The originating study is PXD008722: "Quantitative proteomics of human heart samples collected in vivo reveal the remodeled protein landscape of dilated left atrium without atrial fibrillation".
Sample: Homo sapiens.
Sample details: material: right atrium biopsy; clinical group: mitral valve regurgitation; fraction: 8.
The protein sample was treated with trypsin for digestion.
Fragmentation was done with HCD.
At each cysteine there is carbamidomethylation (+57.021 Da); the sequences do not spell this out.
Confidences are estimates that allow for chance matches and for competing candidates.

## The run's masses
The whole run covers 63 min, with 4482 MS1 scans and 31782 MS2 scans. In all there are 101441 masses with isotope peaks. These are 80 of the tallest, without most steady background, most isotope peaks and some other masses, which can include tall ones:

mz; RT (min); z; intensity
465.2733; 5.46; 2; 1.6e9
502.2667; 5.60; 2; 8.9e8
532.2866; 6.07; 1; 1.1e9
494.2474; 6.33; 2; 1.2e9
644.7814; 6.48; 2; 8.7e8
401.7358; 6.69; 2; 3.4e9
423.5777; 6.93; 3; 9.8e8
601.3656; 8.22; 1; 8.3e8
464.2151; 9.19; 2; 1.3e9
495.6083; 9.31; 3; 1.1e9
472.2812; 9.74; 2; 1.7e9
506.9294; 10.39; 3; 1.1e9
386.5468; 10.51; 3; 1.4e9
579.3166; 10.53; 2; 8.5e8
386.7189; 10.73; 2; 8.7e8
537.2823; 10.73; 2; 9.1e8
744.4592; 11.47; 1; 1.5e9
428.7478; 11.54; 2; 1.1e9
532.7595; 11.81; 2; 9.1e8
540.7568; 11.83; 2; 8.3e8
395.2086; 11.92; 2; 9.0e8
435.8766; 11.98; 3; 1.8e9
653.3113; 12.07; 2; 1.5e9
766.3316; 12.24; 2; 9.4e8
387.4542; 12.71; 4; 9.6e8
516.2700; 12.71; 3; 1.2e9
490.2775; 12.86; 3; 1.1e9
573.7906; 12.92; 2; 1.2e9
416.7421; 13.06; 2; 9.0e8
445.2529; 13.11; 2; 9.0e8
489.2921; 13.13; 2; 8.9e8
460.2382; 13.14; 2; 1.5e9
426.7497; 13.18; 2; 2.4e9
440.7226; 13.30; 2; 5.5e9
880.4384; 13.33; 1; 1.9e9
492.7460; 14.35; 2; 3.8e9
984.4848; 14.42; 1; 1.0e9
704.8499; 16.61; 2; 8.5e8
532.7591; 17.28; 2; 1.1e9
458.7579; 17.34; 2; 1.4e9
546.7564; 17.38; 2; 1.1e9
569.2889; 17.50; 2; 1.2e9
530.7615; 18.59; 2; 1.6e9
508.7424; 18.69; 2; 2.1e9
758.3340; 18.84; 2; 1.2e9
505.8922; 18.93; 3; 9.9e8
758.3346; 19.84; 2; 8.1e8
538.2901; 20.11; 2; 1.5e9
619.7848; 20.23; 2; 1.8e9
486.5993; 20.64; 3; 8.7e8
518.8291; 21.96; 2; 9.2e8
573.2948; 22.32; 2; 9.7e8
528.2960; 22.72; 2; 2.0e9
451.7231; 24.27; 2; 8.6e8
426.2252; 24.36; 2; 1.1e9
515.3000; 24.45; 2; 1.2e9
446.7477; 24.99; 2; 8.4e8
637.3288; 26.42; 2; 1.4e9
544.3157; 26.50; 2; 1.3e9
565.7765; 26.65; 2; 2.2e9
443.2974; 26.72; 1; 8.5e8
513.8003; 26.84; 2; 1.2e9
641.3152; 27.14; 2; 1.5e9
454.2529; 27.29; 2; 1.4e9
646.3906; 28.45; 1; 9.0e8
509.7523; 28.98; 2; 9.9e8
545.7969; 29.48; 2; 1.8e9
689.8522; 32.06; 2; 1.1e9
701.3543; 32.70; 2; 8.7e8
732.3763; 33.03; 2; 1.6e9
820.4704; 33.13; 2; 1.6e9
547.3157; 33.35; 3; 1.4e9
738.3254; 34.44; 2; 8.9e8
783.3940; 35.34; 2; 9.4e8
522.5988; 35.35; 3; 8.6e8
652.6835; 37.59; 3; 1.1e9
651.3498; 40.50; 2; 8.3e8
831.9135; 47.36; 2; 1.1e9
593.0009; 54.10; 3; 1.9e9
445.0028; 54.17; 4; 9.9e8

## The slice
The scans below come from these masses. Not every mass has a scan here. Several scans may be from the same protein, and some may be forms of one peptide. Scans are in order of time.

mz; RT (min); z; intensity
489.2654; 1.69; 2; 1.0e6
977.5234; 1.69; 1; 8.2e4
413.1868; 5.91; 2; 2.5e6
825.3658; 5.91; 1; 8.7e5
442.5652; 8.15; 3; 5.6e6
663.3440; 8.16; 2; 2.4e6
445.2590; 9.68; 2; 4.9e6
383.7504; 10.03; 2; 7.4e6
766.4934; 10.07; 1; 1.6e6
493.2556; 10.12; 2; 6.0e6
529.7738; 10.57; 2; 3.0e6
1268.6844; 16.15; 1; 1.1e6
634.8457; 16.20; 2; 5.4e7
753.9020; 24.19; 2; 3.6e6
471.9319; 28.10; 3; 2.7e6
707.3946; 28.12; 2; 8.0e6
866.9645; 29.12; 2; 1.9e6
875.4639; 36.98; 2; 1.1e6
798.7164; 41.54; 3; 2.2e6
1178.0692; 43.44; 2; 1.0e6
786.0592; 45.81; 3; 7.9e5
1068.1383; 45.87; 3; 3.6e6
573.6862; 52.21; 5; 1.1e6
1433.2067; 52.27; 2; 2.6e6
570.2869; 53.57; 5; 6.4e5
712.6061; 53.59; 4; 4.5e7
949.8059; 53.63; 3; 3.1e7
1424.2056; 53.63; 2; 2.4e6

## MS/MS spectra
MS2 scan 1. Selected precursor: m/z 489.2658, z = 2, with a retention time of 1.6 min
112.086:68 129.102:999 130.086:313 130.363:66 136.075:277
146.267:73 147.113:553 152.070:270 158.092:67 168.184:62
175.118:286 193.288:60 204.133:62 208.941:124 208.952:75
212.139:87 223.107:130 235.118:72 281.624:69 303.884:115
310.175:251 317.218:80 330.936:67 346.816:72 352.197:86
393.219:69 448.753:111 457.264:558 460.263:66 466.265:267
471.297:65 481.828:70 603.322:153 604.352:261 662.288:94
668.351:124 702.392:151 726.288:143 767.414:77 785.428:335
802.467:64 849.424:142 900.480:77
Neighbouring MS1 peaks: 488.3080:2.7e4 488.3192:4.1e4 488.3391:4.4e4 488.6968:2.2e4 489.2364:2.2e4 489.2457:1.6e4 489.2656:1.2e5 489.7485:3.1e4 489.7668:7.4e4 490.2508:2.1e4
Best candidate: KM[+15.9949]VHGVYK
Confidence: confident, 99%
Alternative assignments: none
Protein: NADH dehydrogenase [ubiquinone] 1 beta subcomplex subunit 6 (NDUFB6, O95139)
Peak assignments: y1-H2O = 129.10, parent-CH4SO++ = 457.26, y1 = 147.11, y7-CH4SO = 785.43, y1-NH3 = 130.09, immonium Y = 136.08, y4 = 466.27, b6-CH4SO = 604.35, y2 = 310.18, y5 = 603.32, y6 = 702.39, y7 = 849.42, b6 = 668.35, b2-CH4SO = 212.14, b7-CH4SO = 767.41

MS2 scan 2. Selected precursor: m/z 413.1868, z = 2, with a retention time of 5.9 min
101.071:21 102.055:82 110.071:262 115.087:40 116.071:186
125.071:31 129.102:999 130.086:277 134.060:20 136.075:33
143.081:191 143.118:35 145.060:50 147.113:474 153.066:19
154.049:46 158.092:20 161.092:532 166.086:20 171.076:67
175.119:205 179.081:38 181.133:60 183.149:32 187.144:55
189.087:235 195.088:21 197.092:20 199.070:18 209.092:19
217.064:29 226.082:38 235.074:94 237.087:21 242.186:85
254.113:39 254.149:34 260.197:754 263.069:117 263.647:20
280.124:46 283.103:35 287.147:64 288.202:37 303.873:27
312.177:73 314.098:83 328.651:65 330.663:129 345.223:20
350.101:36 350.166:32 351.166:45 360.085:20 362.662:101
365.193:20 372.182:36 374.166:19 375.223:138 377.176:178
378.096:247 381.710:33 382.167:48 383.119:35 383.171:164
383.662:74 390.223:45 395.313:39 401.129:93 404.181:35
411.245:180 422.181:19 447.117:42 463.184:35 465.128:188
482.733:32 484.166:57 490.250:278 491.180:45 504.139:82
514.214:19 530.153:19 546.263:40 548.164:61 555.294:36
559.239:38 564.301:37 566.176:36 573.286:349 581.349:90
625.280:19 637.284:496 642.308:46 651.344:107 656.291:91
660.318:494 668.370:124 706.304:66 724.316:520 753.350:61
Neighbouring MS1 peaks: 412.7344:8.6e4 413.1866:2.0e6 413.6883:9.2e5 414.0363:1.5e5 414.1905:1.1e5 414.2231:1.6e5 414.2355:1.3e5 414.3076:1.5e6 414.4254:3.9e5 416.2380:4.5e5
Best candidate: TSM[+15.9949]DDLK
Confidence: confident, 99%
Alternative assignments: none
Protein: Laminin subunit alpha-4 (LAMA4, Q16363)
Peak assignments: y1-H2O = 129.10, y2 = 260.20, a2 = 161.09, y6 = 724.32, y5 = 637.28, y6-CH4SO = 660.32, y1 = 147.11, y5-CH4SO = 573.29, y4 = 490.25, y1-NH3 = 130.09, int(M[+15.9949]DD) = 378.10, b2 = 189.09, int(SM[+15.9949]DD) = 465.13, y3 = 375.22, y6-CH4SO++ = 330.66, y6++ = 362.66, y2-H2O = 242.19, b2-H2O = 171.08, y6-H2O = 706.30, b5-H2O = 548.16, int(M[+15.9949]DDL) = 491.18, int(SM[+15.9949]D) = 350.10, b5 = 566.18, parent-H2O++ = 404.18

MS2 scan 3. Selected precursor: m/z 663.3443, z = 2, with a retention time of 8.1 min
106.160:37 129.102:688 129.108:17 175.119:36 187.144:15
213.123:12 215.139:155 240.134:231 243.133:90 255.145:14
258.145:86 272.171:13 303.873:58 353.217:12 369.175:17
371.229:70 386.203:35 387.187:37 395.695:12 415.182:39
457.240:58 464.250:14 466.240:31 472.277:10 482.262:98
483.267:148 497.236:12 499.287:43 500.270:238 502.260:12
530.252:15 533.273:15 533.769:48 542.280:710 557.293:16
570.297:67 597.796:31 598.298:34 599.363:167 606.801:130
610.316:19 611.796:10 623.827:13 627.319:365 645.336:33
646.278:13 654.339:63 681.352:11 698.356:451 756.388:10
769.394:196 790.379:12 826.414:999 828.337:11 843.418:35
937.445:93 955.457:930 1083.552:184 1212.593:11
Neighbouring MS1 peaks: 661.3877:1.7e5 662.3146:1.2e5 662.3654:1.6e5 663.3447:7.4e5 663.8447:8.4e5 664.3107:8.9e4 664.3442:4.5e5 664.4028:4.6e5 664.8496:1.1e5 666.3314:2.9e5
Best candidate: LEKEGAAGSPGGPR
Confidence: confident, 99%
Alternative assignments: none
Protein: Smoothelin (SMTN, P53814)
Peak assignments: y10 = 826.41, y11 = 955.46, y12++ = 542.28, y8 = 698.36, y7 = 627.32, b4 = 500.27, int(EK-H2O) = 240.13, y9 = 769.39, y12 = 1083.55, a2 = 215.14, y5 = 483.27, y13++ = 606.80, b4-H2O = 482.26, y11-H2O = 937.45, b2 = 243.13, int(EK) = 258.15, b3 = 371.23, y6 = 570.30, parent-H2O++ = 654.34, y12-NH3++ = 533.77, int(EKE) = 387.19, y1 = 175.12, int(KEGA) = 386.20, b9 = 843.42, y13-H2O++ isotope = 598.30, y5-NH3 = 466.24, y13-H2O++ = 597.80, b6-H2O = 610.32, int(EKE-H2O) = 369.18, b5 = 557.29, y12-H2O++ = 533.27, y2-NH3 = 255.15, y2 = 272.17, b3-H2O = 353.22, y13 = 1212.59, b7-H2O = 681.35, a4 = 472.28, b8 = 756.39

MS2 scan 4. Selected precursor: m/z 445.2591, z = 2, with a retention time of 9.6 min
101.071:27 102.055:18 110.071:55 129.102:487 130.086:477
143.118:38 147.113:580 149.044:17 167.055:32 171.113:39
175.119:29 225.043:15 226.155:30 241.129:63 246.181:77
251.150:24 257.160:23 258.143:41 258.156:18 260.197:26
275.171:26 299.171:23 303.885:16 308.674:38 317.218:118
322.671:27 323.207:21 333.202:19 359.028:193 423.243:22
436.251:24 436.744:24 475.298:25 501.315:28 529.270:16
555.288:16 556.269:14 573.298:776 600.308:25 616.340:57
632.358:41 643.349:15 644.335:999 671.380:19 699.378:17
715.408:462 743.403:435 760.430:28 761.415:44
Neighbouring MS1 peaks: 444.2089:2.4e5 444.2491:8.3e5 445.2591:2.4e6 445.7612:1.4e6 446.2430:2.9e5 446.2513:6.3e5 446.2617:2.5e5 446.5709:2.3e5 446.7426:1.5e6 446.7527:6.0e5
Best candidate: TRLSDAVK
Confidence: confident, 98%
Alternative assignments: none
Protein: Laminin subunit alpha-4 (LAMA4, Q16363)
Peak assignments: b6 = 644.34, b5 = 573.30, y1 = 147.11, y1-H2O = 129.10, y1-NH3 = 130.09, a7 = 715.41, b7 = 743.40, y3 = 317.22, y2 = 246.18, b2-NH3 = 241.13, a6 = 616.34, y6 = 632.36, int(AV) = 171.11, int(AV-CO) = 143.12, b6++ = 322.67, parent-H2O++ = 436.25, parent-NH3++ = 436.74, b2 = 258.16, b5-H2O = 555.29, b5-NH3 = 556.27

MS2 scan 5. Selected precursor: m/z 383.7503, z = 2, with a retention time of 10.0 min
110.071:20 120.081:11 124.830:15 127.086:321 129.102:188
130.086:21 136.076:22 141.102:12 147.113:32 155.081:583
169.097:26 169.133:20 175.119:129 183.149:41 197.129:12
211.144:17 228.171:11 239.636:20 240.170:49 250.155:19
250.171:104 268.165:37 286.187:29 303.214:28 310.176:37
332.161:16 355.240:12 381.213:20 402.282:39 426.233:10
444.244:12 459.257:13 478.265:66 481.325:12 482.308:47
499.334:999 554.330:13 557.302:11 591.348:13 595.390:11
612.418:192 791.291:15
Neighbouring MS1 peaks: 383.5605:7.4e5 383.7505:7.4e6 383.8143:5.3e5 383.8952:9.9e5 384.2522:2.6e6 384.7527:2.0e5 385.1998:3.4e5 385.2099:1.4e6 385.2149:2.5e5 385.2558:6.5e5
Best candidate: GPLPVKR
Confidence: confident, 99%
Alternative assignments: none
Protein: RNA-binding motif protein, X chromosome (RBMX, P38159) (or a close relative)
Peak assignments: y4 = 499.33, b2 = 155.08, a2 = 127.09, y5 = 612.42, y1 = 175.12, y4++ = 250.17, a3 = 240.17, y4-NH3 = 482.31, int(PL-CO) = 183.15, y3 = 402.28, b3 = 268.17, y2-NH3 = 286.19, y2 = 303.21, int(PV-CO) = 169.13, b3-H2O = 250.16, int(PL) = 211.14, y6++ = 355.24, y4-H2O = 481.33, int(PV) = 197.13, int(VK) = 228.17, y5-NH3 = 595.39

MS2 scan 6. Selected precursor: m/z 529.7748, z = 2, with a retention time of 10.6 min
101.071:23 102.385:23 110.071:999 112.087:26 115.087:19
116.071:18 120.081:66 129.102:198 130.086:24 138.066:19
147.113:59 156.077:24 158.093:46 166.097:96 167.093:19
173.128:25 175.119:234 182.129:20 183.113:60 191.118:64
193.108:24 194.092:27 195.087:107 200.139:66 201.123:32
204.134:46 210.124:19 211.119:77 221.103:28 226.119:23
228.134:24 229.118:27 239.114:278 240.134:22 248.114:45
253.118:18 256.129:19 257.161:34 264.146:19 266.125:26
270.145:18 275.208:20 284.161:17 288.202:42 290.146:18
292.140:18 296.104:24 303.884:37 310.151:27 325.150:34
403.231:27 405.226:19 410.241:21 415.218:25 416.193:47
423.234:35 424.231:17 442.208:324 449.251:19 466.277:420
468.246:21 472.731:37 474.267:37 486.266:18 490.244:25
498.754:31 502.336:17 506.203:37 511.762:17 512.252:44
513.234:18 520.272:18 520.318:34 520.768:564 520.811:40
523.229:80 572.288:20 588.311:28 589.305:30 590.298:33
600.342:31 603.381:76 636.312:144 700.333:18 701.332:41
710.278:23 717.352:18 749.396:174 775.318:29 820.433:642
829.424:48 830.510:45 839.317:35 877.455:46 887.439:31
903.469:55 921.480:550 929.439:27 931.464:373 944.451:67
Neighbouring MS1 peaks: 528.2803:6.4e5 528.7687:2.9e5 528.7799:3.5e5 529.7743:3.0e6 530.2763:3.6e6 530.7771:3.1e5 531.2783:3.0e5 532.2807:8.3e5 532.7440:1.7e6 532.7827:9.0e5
Best candidate: HTAIICTSR
Confidence: confident, 99%
Alternative assignments: none
Protein: Trafficking protein particle complex subunit 8 (TRAPPC8, Q9Y2L5)
Peak assignments: immonium H = 110.07, y7 = 820.43, parent-H2O++ = 520.77, y8 = 921.48, b2 = 239.11, y1 = 175.12, y6 = 749.40, y5 = 636.31, y4 = 523.23, a2 = 211.12, y8-H2O = 903.47, y1-NH3 = 158.09, y4-NH3 = 506.20, b4 = 423.23, b2-H2O = 221.10, b3 = 310.15, immonium R-NH3 = 112.09, b4-H2O = 405.23, b3-H2O = 292.14

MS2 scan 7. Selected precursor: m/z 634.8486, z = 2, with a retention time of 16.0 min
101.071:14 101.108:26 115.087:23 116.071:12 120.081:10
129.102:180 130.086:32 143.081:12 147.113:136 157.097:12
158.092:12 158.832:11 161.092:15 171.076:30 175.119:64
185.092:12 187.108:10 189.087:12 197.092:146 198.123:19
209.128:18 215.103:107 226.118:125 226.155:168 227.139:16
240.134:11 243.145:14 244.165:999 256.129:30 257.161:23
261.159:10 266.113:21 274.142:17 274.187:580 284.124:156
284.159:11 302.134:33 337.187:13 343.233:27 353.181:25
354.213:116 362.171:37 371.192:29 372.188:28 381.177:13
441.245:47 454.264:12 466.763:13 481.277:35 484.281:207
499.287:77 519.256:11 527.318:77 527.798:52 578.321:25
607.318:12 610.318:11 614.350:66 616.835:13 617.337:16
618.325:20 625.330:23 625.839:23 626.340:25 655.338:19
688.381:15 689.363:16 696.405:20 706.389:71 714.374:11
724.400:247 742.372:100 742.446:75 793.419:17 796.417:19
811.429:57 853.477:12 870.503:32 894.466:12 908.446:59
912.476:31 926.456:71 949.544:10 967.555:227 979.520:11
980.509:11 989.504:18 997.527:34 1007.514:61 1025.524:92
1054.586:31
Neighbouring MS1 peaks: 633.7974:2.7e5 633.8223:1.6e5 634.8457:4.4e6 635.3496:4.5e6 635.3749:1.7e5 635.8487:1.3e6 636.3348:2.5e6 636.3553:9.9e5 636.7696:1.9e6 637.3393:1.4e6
Best candidate: [+42.0106]-ATSPQKSPSVPK
Confidence: confident, 99%
Alternative assignments: none
Protein: Alpha-parvin (PARVA, Q9NVD7)
Peak assignments: y2 = 244.17, y9 = 967.56, y9++ = 484.28, y1-H2O = 129.10, y2-H2O = 226.16, b3-H2O = 284.12, b2-H2O = 197.09, y1 = 147.11, int(PQ) = 226.12, int(PQK) = 354.21, b2 = 215.10, b7 = 742.37, b10 = 1025.52, y5 = 527.32, y7 = 742.45, b9 = 926.46, y6 = 614.35, b10-H2O = 1007.51, b9-H2O = 908.45, y10++ = 527.80, int(SPQK) = 441.25, a10 = 997.53, b3 = 302.13, y1-NH3 = 130.09, y8 = 870.50, y10 = 1054.59, int(TS-H2O) = 171.08, int(SPSV) = 371.19, y3 = 343.23, immonium K = 101.11, y11++ = 578.32, parent-H2O++ isotope = 626.34, int(PQKSPS) = 625.33, int(QK) = 257.16, parent-H2O++ = 625.84, b6 = 655.34, int(PQ-CO) = 198.12, a3 = 274.14, y2-NH3 = 227.14, int(TS-CO) = 161.09, immonium Q = 101.07, b4-H2O = 381.18, int(TS) = 189.09, y8-NH3 = 853.48, int(SP) = 185.09, int(SP-CO) = 157.10, int(PSV) = 284.16, a7 = 714.37, y9-H2O = 949.54, a2 = 187.11

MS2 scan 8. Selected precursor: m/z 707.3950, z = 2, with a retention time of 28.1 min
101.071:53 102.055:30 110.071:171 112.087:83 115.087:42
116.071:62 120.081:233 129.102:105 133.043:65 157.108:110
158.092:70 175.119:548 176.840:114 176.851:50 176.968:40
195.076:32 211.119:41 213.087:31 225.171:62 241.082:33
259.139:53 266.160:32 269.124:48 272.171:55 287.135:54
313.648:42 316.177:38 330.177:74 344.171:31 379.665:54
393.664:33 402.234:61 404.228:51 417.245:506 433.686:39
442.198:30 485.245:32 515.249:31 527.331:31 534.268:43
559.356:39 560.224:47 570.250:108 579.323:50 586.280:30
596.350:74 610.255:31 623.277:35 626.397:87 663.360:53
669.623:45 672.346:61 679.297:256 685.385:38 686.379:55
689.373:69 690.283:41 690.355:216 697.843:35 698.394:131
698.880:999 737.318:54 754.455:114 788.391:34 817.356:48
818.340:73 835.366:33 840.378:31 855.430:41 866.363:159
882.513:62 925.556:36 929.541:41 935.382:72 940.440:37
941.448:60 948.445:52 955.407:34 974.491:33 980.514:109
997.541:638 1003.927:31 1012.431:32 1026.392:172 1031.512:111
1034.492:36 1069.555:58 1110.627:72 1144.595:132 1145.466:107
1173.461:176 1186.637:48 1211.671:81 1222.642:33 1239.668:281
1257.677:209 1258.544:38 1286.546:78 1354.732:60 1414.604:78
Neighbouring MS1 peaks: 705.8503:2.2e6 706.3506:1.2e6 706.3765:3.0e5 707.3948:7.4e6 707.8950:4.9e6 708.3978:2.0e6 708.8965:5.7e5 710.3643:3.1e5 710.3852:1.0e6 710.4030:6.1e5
Best candidate: RLLGSVQQDLER
Confidence: confident, 99%
Alternative assignments: none
Protein: Pre-B-cell leukemia transcription factor-interacting protein 1 (PBXIP1, Q96AQ6)
Peak assignments: parent-NH3++ = 698.88, b9 = 997.54, y1 = 175.12, y3 = 417.25, b11 = 1239.67, y11 = 1257.68, y10 = 1144.60, parent-H2O++ = 698.39, b7 = 754.46, y9 = 1031.51, y1-H2O = 157.11, b9-NH3 = 980.51, b6 = 626.40, immonium R-NH3 = 112.09, a11 = 1211.67, b10 = 1110.63, y1-NH3 = 158.09, b8 = 882.51, y2-NH3 = 287.14, immonium Q = 101.07, y6 = 788.39, b11-NH3 = 1222.64, y8 = 974.49, b5 = 527.33, y4-NH3 = 515.25, immonium E = 102.06

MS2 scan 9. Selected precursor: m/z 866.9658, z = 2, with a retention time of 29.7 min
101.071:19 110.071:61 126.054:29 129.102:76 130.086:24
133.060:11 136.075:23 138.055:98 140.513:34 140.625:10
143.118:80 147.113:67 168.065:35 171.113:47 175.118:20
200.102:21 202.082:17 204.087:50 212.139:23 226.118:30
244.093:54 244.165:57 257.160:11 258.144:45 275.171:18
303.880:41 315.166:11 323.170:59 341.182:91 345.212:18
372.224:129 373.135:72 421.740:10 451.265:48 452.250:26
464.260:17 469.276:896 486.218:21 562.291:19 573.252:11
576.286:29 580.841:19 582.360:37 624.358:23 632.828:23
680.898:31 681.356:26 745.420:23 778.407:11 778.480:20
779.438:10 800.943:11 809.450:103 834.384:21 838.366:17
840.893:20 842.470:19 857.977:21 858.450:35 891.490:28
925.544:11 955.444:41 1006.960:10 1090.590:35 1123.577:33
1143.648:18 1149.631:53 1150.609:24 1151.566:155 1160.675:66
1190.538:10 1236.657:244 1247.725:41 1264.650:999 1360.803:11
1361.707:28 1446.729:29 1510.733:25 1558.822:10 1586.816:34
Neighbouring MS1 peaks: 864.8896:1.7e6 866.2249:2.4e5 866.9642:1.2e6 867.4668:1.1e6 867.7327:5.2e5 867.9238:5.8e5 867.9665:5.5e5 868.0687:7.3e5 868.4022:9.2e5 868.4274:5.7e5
Best candidate: DQELSPREPVLPPQK
Confidence: confident, 99%
Alternative assignments: none
Protein: NADH dehydrogenase [ubiquinone] 1 beta subcomplex subunit 6 (NDUFB6, O95139)
Peak assignments: b11 = 1264.65, y4 = 469.28, a11 = 1236.66, b10 = 1151.57, y3 = 372.22, y14++ = 809.45, y1-H2O = 129.10, b3 = 373.14, y1 = 147.11, y10 = 1160.68, int(PPQ) = 323.17, b2 = 244.09, y4-H2O = 451.27, y2-NH3 = 258.14, b8 = 955.44, y5 = 582.36, parent-NH3++ = 858.45, b14 = 1586.82, a10 = 1123.58, y12++ = 680.90, int(PQ) = 226.12, b10++ = 576.29, b12 = 1361.71, y4-NH3 = 452.25, b12++ = 681.36, y1-NH3 = 130.09, b11++ = 632.83, y13++ = 745.42, y11++ = 624.36, b4 = 486.22, y7 = 778.48, y10++ = 580.84, immonium Q = 101.07, y2 = 275.17, y10-NH3 = 1143.65, y2-H2O = 257.16, y12 = 1360.80, b5 = 573.25, y14-NH3++ = 800.94, a14 = 1558.82

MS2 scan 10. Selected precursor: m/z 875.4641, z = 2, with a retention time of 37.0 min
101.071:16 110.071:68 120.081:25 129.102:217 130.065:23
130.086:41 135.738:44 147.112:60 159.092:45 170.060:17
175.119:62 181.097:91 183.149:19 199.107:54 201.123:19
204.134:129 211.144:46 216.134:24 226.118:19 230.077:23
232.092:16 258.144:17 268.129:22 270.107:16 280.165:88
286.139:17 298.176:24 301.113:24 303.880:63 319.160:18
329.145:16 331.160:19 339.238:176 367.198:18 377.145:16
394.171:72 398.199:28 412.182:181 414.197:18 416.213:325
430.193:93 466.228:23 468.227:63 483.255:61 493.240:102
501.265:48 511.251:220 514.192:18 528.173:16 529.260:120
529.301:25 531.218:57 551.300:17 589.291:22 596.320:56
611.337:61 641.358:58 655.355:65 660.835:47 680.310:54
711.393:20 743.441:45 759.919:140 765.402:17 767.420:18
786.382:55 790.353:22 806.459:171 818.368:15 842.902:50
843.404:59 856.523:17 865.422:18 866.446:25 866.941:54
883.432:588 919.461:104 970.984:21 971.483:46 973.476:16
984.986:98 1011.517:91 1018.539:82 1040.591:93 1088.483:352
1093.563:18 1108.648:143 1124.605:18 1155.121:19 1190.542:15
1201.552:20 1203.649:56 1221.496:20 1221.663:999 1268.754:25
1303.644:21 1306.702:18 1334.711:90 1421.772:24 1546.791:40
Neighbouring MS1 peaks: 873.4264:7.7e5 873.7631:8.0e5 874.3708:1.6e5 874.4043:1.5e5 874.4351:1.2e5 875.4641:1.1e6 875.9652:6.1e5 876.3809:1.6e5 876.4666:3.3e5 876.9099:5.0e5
Best candidate: SGSPTVPIKPPCIPN[+0.9840]GK
Confidence: confident, 99%
Alternative assignments: none
Protein: Calcium/calmodulin-dependent protein kinase type II subunit delta (CAMK2D, Q13557)
Peak assignments: y11 = 1221.66, y8 = 883.43, y4 = 416.21, b6-H2O = 511.25, y1-H2O = 129.10, b5-H2O = 412.18, int(PIK) = 339.24, y14++ = 759.92, y2 = 204.13, b6 = 529.26, b5 = 430.19, int(PT-H2O) = 181.10, b13 = 1334.71, int(PTV-H2O) = 280.17, int(PPCI) = 468.23, y11++ = 611.34, y1 = 147.11, y7 = 786.38, int(PT) = 199.11, int(PPCIPN[+0.9840]) = 680.31, parent-NH3++ = 866.94, a6 = 501.27, int(PI) = 211.14, y1-NH3 = 130.09, b15 = 1546.79, y5 = 529.30, int(PTV) = 298.18, y13 = 1421.77, int(SPT-H2O) = 268.13, y13++ = 711.39, int(TV) = 201.12, int(PI-CO) = 183.15, y3 = 319.16, y10 = 1124.61, int(SPT) = 286.14, b3 = 232.09, int(PN[+0.9840]G) = 270.11, b4 = 329.15

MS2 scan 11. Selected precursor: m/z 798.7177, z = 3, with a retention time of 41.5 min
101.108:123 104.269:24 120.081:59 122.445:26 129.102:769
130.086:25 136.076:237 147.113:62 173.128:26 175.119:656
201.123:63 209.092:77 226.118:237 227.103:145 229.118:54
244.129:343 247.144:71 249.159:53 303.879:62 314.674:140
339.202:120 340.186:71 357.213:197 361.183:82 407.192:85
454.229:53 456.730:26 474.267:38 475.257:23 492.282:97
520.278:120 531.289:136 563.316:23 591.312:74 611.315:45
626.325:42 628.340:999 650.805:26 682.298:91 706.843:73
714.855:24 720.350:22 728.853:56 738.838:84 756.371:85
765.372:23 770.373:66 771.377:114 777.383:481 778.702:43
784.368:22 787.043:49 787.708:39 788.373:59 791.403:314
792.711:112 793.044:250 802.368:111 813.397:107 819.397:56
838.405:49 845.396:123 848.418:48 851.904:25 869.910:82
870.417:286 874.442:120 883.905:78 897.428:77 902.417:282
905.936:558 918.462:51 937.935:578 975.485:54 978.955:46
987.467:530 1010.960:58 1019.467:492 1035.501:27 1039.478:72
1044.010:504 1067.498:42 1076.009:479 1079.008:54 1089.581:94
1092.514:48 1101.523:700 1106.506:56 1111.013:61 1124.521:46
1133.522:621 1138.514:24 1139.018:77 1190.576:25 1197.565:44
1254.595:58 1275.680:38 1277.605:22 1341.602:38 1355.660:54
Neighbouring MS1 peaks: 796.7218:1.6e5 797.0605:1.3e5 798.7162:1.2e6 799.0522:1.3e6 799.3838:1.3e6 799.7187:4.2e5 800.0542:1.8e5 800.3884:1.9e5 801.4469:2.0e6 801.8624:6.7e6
Best candidate: unassigned

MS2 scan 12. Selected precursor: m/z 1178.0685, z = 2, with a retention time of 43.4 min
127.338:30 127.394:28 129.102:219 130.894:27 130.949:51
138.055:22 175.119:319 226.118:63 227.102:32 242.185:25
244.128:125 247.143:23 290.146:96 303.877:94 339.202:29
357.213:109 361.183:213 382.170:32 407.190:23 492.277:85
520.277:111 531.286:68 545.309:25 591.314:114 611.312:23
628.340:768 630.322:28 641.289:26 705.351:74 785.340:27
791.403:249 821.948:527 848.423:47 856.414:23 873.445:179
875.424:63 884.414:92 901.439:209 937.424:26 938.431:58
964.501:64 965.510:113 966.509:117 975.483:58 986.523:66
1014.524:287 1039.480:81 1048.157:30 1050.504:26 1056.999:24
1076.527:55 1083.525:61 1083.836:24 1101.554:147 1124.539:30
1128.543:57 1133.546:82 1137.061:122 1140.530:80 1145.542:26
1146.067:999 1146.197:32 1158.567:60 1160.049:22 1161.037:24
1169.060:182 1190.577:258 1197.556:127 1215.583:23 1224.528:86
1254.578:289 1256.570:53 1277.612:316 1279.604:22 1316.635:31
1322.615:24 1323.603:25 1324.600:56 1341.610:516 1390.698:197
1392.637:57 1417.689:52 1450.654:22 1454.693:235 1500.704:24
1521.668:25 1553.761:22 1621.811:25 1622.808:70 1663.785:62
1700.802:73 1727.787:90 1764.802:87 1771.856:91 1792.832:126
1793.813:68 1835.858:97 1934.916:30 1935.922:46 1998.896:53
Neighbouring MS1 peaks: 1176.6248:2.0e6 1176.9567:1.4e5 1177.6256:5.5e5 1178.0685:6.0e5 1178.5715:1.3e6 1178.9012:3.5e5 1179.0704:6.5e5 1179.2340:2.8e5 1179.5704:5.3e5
Best candidate: KDLYANN[-17.0265]VLSGGTTM[+15.9949]YPGIADR
Confidence: likely, 80%
Alternative assignments: KDLYAN[-17.0265]NVLSGGTTM[+15.9949]YPGIADR [unlikely, 5%]
The fragments leave the site open.
Protein: Actin, aortic smooth muscle (ACTA2, P62736) (or a close relative)
Peak assignments (best match): parent-CH4SO++ = 1146.07, y6 = 628.34, y13 = 1341.61, y1 = 175.12, y13-CH4SO = 1277.61, y12 = 1254.58, b9 = 1014.52, y12-CH4SO = 1190.58, y7 = 791.40, y14 = 1454.69, y3 = 361.18, b8 = 901.44, y14-CH4SO = 1390.70, parent-H2O++ = 1169.06, a8 = 873.45, b10 = 1101.55, y11 = 1197.56, b2 = 244.13, b5 = 591.31, b4 = 520.28, b3 = 357.21, y18 = 1835.86, y2 = 290.15, b8-NH3 = 884.41, y18-CH4SO = 1771.86, b16 = 1727.79, y17 = 1764.80, a4 = 492.28, y9 = 1039.48, y10 = 1140.53, b6 = 705.35, y5 = 531.29, a9 = 986.52, b2-H2O = 226.12, b16-CH4SO = 1663.79, b11 = 1158.57, y9-CH4SO = 975.48, y8 = 938.43, y19 = 1998.90, b14 = 1417.69, y19-CH4SO isotope = 1935.92, b2-NH3 = 227.10, int(ANN[-17.0265]V) = 382.17, b13 = 1316.64, y19-CH4SO = 1934.92, b3-H2O = 339.20, b7-NH3 = 785.34, y13-H2O = 1323.60, b12 = 1215.58, y6-NH3 = 611.31, y15 = 1553.76

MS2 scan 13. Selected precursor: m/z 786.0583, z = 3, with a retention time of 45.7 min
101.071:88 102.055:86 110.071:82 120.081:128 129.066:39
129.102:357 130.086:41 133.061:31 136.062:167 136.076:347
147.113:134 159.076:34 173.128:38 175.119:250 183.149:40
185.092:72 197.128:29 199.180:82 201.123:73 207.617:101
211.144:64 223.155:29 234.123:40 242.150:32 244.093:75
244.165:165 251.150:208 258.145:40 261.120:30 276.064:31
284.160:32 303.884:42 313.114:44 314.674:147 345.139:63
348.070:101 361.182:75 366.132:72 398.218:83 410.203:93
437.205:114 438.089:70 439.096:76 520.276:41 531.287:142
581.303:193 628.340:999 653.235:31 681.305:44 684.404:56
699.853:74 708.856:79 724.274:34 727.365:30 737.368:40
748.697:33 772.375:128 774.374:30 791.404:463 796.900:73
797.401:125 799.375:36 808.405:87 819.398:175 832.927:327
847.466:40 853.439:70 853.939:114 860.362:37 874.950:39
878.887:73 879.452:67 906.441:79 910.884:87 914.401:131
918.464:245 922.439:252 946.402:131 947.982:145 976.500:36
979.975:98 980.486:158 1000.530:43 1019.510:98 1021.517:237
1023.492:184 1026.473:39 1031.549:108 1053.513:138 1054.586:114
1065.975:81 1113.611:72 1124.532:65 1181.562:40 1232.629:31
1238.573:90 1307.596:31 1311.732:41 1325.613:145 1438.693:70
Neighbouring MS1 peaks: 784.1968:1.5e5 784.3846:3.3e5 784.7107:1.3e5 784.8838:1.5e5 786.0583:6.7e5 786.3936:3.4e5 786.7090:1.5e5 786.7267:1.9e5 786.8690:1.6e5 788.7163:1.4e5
Best candidate: KDLYANNVLSGGTTMYPGIADR
Confidence: confident, 99%
Alternative assignments: none
Protein: Actin, aortic smooth muscle (ACTA2, P62736) (or a close relative)
Peak assignments: y6 = 628.34, y7 = 791.40, immonium Y = 136.08, y8 = 922.44, y1 = 175.12, b8 = 918.46, y9 = 1023.49, b7 = 819.40, y6++ = 314.67, y13 = 1325.61, y5 = 531.29, b9 = 1031.55, b7++ = 410.20, y12 = 1238.57, b14-H2O++ = 708.86, y3 = 361.18, y14 = 1438.69, y10 = 1124.53, b4 = 520.28, int(LSG) = 258.15, y11 = 1181.56, int(GIA) = 242.15, b12 = 1232.63, y13-H2O = 1307.60, y7-NH3 = 774.37

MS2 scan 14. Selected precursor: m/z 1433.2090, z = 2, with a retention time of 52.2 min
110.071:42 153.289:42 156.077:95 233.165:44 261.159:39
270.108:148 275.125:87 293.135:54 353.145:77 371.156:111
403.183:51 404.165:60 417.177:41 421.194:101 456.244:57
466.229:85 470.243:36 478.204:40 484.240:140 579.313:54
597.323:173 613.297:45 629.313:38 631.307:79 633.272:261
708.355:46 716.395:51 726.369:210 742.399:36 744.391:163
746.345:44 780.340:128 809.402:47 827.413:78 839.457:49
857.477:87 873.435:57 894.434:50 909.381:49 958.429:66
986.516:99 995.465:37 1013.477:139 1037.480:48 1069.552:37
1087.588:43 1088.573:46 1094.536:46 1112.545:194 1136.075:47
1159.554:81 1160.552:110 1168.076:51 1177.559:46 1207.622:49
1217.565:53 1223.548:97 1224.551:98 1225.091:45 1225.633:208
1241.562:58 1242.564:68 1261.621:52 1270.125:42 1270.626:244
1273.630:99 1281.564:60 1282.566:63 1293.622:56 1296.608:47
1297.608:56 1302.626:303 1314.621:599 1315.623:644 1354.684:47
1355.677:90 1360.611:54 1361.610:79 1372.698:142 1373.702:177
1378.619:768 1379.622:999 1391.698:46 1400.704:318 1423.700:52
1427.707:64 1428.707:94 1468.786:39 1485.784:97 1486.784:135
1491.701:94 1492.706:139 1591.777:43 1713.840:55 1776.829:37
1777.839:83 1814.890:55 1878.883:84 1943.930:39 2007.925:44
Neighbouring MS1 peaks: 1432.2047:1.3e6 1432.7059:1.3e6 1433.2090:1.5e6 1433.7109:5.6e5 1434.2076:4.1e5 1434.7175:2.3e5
Best candidate: IFPGDTILETGEVIPPM[+15.9949]KEFPDQHH picked at isotope +2
Confidence: probable, 95%
Alternative assignments: IFPGDTILETGEVIPP[+15.9949]MKEFPDQHH picked at isotope +2 [unlikely, 5%]
The fragments leave the site open.
Protein: NADH dehydrogenase [ubiquinone] 1 beta subcomplex subunit 6 (NDUFB6, O95139)
Peak assignments (best match): y11 isotope = 1379.62, y11 = 1378.62, y11-CH4SO isotope = 1315.62, y11-CH4SO = 1314.62, y5 = 633.27, b13 isotope = 1373.70, int(PGDTIL) = 597.32, b7 = 744.39, int(PGD) = 270.11, b13 = 1372.70, int(PGDTI) = 484.24, y12 isotope = 1492.71, b14 isotope = 1486.78, y6 = 780.34, int(PGDT) = 371.16, y3 = 421.19, b12 = 1273.63, b9 = 986.52, b14 = 1485.78, y1 = 156.08, y12 = 1491.70, y12-CH4SO isotope = 1428.71, y2-H2O = 275.13, b8 = 857.48, y15 isotope = 1777.84, b6 = 631.31, y11-H2O isotope = 1361.61, y12-CH4SO = 1427.71, y10 isotope = 1282.57, y3-NH3 = 404.17, y10 = 1281.56, y23-NH3++ = 1293.62, y2 = 293.14, y11-H2O = 1360.61, y10-CH4SO = 1217.57, a7 = 716.40, y3-H2O = 403.18, b8-H2O = 839.46, y7 = 909.38, y8 = 1037.48, y21++ = 1225.09, b6-H2O = 613.30, a2 = 233.17, immonium H = 110.07, int(FPGD) = 417.18, int(PDQH) = 478.20, b2 = 261.16, b10-H2O = 1069.55, y15 = 1776.83, int(PPM[+15.9949]K) = 470.24

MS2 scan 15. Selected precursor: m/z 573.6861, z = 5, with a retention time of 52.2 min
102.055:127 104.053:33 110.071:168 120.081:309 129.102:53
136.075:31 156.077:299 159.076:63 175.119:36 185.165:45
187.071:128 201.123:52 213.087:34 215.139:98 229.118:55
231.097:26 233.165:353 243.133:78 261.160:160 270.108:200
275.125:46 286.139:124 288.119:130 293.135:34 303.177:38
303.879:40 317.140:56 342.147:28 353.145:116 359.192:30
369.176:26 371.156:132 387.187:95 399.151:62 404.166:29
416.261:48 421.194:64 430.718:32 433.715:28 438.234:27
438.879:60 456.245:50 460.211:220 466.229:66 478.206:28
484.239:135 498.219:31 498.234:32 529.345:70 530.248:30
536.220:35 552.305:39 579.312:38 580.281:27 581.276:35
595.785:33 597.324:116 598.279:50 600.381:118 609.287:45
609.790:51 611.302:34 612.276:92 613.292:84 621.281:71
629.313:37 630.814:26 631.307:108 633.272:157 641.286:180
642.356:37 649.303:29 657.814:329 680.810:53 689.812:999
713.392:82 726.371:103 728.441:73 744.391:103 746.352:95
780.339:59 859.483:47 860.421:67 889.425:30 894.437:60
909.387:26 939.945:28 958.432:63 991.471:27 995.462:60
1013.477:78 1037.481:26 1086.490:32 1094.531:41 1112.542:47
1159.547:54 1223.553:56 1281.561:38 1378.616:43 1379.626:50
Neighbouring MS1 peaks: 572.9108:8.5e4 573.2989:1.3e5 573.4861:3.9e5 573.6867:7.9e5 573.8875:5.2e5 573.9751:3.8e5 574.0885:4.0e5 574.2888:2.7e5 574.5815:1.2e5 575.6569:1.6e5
Best candidate: IFPGDTILETGEVIPPM[+15.9949]KEFPDQHH picked at isotope +1
Confidence: probable, 95%
Alternative assignments: none
Protein: NADH dehydrogenase [ubiquinone] 1 beta subcomplex subunit 6 (NDUFB6, O95139)
Peak assignments: y11++ = 689.81, a2 = 233.17, y11-CH4SO++ = 657.81, immonium F = 120.08, y1 = 156.08, y11+++ = 460.21, int(PGD) = 270.11, y10++ = 641.29, immonium H = 110.07, b2 = 261.16, y5 = 633.27, int(PGDTI) = 484.24, int(PGDT) = 371.16, int(ETG) = 288.12, int(GE) = 187.07, immonium E = 102.06, int(GEV) = 286.14, int(PGDTIL) = 597.32, b6 = 631.31, b7 = 744.39, int(TI) = 215.14, y12++ = 746.35, int(GDTI) = 387.19, b6-H2O = 613.29, int(LE) = 243.13, y3 = 421.19, int(TG) = 159.08, y6 = 780.34, y5++ = 317.14, int(EV) = 229.12, y11-H2O++ = 680.81, int(EV-CO) = 201.12, y10-CH4SO++ isotope = 609.79, y11 isotope = 1379.63, y2-H2O = 275.13, y10-CH4SO++ = 609.29, y11 = 1378.62, y10 = 1281.56, y4 = 536.22, y2 = 293.14, int(PD) = 213.09, immonium M = 104.05, int(PM[+15.9949]KEF) = 649.30, y3-NH3 = 404.17, int(PDQH) = 478.21, int(PPM[+15.9949]) = 342.15, y8 = 1037.48, int(ET) = 231.10, y7 = 909.39

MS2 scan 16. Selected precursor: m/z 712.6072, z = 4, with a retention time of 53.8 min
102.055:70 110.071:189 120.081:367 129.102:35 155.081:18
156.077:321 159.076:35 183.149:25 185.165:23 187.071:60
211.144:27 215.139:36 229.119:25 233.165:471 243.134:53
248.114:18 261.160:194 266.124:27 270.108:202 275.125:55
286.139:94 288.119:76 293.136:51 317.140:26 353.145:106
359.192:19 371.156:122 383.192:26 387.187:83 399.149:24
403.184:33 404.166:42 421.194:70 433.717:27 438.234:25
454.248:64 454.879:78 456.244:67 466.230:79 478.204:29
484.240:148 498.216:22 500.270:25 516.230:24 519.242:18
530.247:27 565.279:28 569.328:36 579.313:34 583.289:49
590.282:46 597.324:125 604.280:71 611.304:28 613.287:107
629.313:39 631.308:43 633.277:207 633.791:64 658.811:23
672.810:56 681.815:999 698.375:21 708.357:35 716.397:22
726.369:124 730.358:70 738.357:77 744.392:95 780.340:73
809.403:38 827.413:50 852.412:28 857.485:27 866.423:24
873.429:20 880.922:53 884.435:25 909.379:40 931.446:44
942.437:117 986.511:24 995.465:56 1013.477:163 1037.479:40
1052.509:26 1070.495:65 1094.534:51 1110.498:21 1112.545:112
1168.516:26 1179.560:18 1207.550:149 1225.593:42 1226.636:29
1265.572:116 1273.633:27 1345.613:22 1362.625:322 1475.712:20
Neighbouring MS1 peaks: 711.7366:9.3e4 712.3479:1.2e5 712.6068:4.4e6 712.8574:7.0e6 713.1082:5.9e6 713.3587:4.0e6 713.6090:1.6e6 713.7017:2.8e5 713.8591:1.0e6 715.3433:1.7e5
Best candidate: IFPGDTILETGEVIPPMKEFPDQHH
Confidence: confident, 99%
Alternative assignments: none
Protein: NADH dehydrogenase [ubiquinone] 1 beta subcomplex subunit 6 (NDUFB6, O95139)
Peak assignments: y11++ = 681.82, a2 = 233.17, immonium F = 120.08, y11 = 1362.63, y1 = 156.08, y5 = 633.28, int(PGD) = 270.11, b2 = 261.16, immonium H = 110.07, int(PGDTI) = 484.24, int(PGDTIL) = 597.32, int(PGDT) = 371.16, y10 = 1265.57, b7 = 744.39, int(GEV) = 286.14, int(GDTI) = 387.19, y11+++ = 454.88, y12++ = 738.36, int(ETG) = 288.12, y6 = 780.34, immonium E = 102.06, y3 = 421.19, int(PPMKEF) = 730.36, int(PPMK) = 454.25, int(GE) = 187.07, y11-H2O++ = 672.81, y2-H2O = 275.13, y15++ = 880.92, int(LE) = 243.13, y2 = 293.14, int(PPMKE) = 583.29, y16++ = 931.45, b6 = 631.31, y3-NH3 = 404.17, y7 = 909.38, y8 = 1037.48, int(TI) = 215.14, int(TG) = 159.08, y3-H2O = 403.18, int(PDQH) = 478.20, y14++ = 852.41, int(IP) = 211.14, int(QH) = 266.12, b12 = 1273.63, y9 = 1168.52, y5++ = 317.14, y18++ = 1052.51, int(IP-CO) = 183.15, int(EV) = 229.12, b9 = 986.51, a7 = 716.40, y12 = 1475.71, int(PG) = 155.08, y8++ = 519.24

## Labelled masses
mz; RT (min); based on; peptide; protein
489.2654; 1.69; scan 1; KM[+15.9949]VHGVYK; NDUFB6
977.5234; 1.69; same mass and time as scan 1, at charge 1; KM[+15.9949]VHGVYK; NDUFB6
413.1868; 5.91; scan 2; TSM[+15.9949]DDLK; LAMA4
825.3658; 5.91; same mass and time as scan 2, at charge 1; TSM[+15.9949]DDLK; LAMA4
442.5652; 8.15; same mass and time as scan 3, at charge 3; LEKEGAAGSPGGPR; SMTN
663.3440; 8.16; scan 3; LEKEGAAGSPGGPR; SMTN
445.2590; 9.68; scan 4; TRLSDAVK; LAMA4
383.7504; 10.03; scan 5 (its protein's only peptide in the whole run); GPLPVKR; RBMX (or a close relative) (rests on one peptide)
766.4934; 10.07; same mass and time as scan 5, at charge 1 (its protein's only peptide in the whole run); GPLPVKR; RBMX (or a close relative) (rests on one peptide)
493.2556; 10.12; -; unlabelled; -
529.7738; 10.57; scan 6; HTAIICTSR; TRAPPC8
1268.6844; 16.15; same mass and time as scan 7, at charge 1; [+42.0106]-ATSPQKSPSVPK; PARVA
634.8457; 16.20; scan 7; [+42.0106]-ATSPQKSPSVPK; PARVA
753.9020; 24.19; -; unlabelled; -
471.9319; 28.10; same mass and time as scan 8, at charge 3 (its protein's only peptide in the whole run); RLLGSVQQDLER; PBXIP1 (rests on one peptide)
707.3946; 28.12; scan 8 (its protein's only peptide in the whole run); RLLGSVQQDLER; PBXIP1 (rests on one peptide)
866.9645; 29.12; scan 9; DQELSPREPVLPPQK; NDUFB6
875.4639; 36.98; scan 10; SGSPTVPIKPPCIPN[+0.9840]GK; CAMK2D
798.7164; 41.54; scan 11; unlabelled; -
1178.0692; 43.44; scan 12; KDLYANN[-17.0265]VLSGGTTM[+15.9949]YPGIADR (site uncertain); ACTA2 (or a close relative)
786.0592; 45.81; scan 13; KDLYANNVLSGGTTMYPGIADR; ACTA2 (or a close relative)
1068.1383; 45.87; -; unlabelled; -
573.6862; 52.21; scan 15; IFPGDTILETGEVIPPM[+15.9949]KEFPDQHH picked at isotope +1; NDUFB6
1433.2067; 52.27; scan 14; IFPGDTILETGEVIPPM[+15.9949]KEFPDQHH picked at isotope +2 (site uncertain); NDUFB6
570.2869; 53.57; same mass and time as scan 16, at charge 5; IFPGDTILETGEVIPPMKEFPDQHH; NDUFB6
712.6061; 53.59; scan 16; IFPGDTILETGEVIPPMKEFPDQHH; NDUFB6
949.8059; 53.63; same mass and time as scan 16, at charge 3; IFPGDTILETGEVIPPMKEFPDQHH; NDUFB6
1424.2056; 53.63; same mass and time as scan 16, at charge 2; IFPGDTILETGEVIPPMKEFPDQHH; NDUFB6

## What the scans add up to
- Scans 1, 9, 14, 15 and 16: 3 peptides of NADH dehydrogenase [ubiquinone] 1 beta subcomplex subunit 6 (NDUFB6, O95139). These scans cover residues 25-39, 59-66 and 104-128 of its 128 residues.
- Scans 2 and 4: 2 peptides of Laminin subunit alpha-4 (LAMA4, Q16363). These scans cover residues 710-717 and 850-856 of its 1823 residues.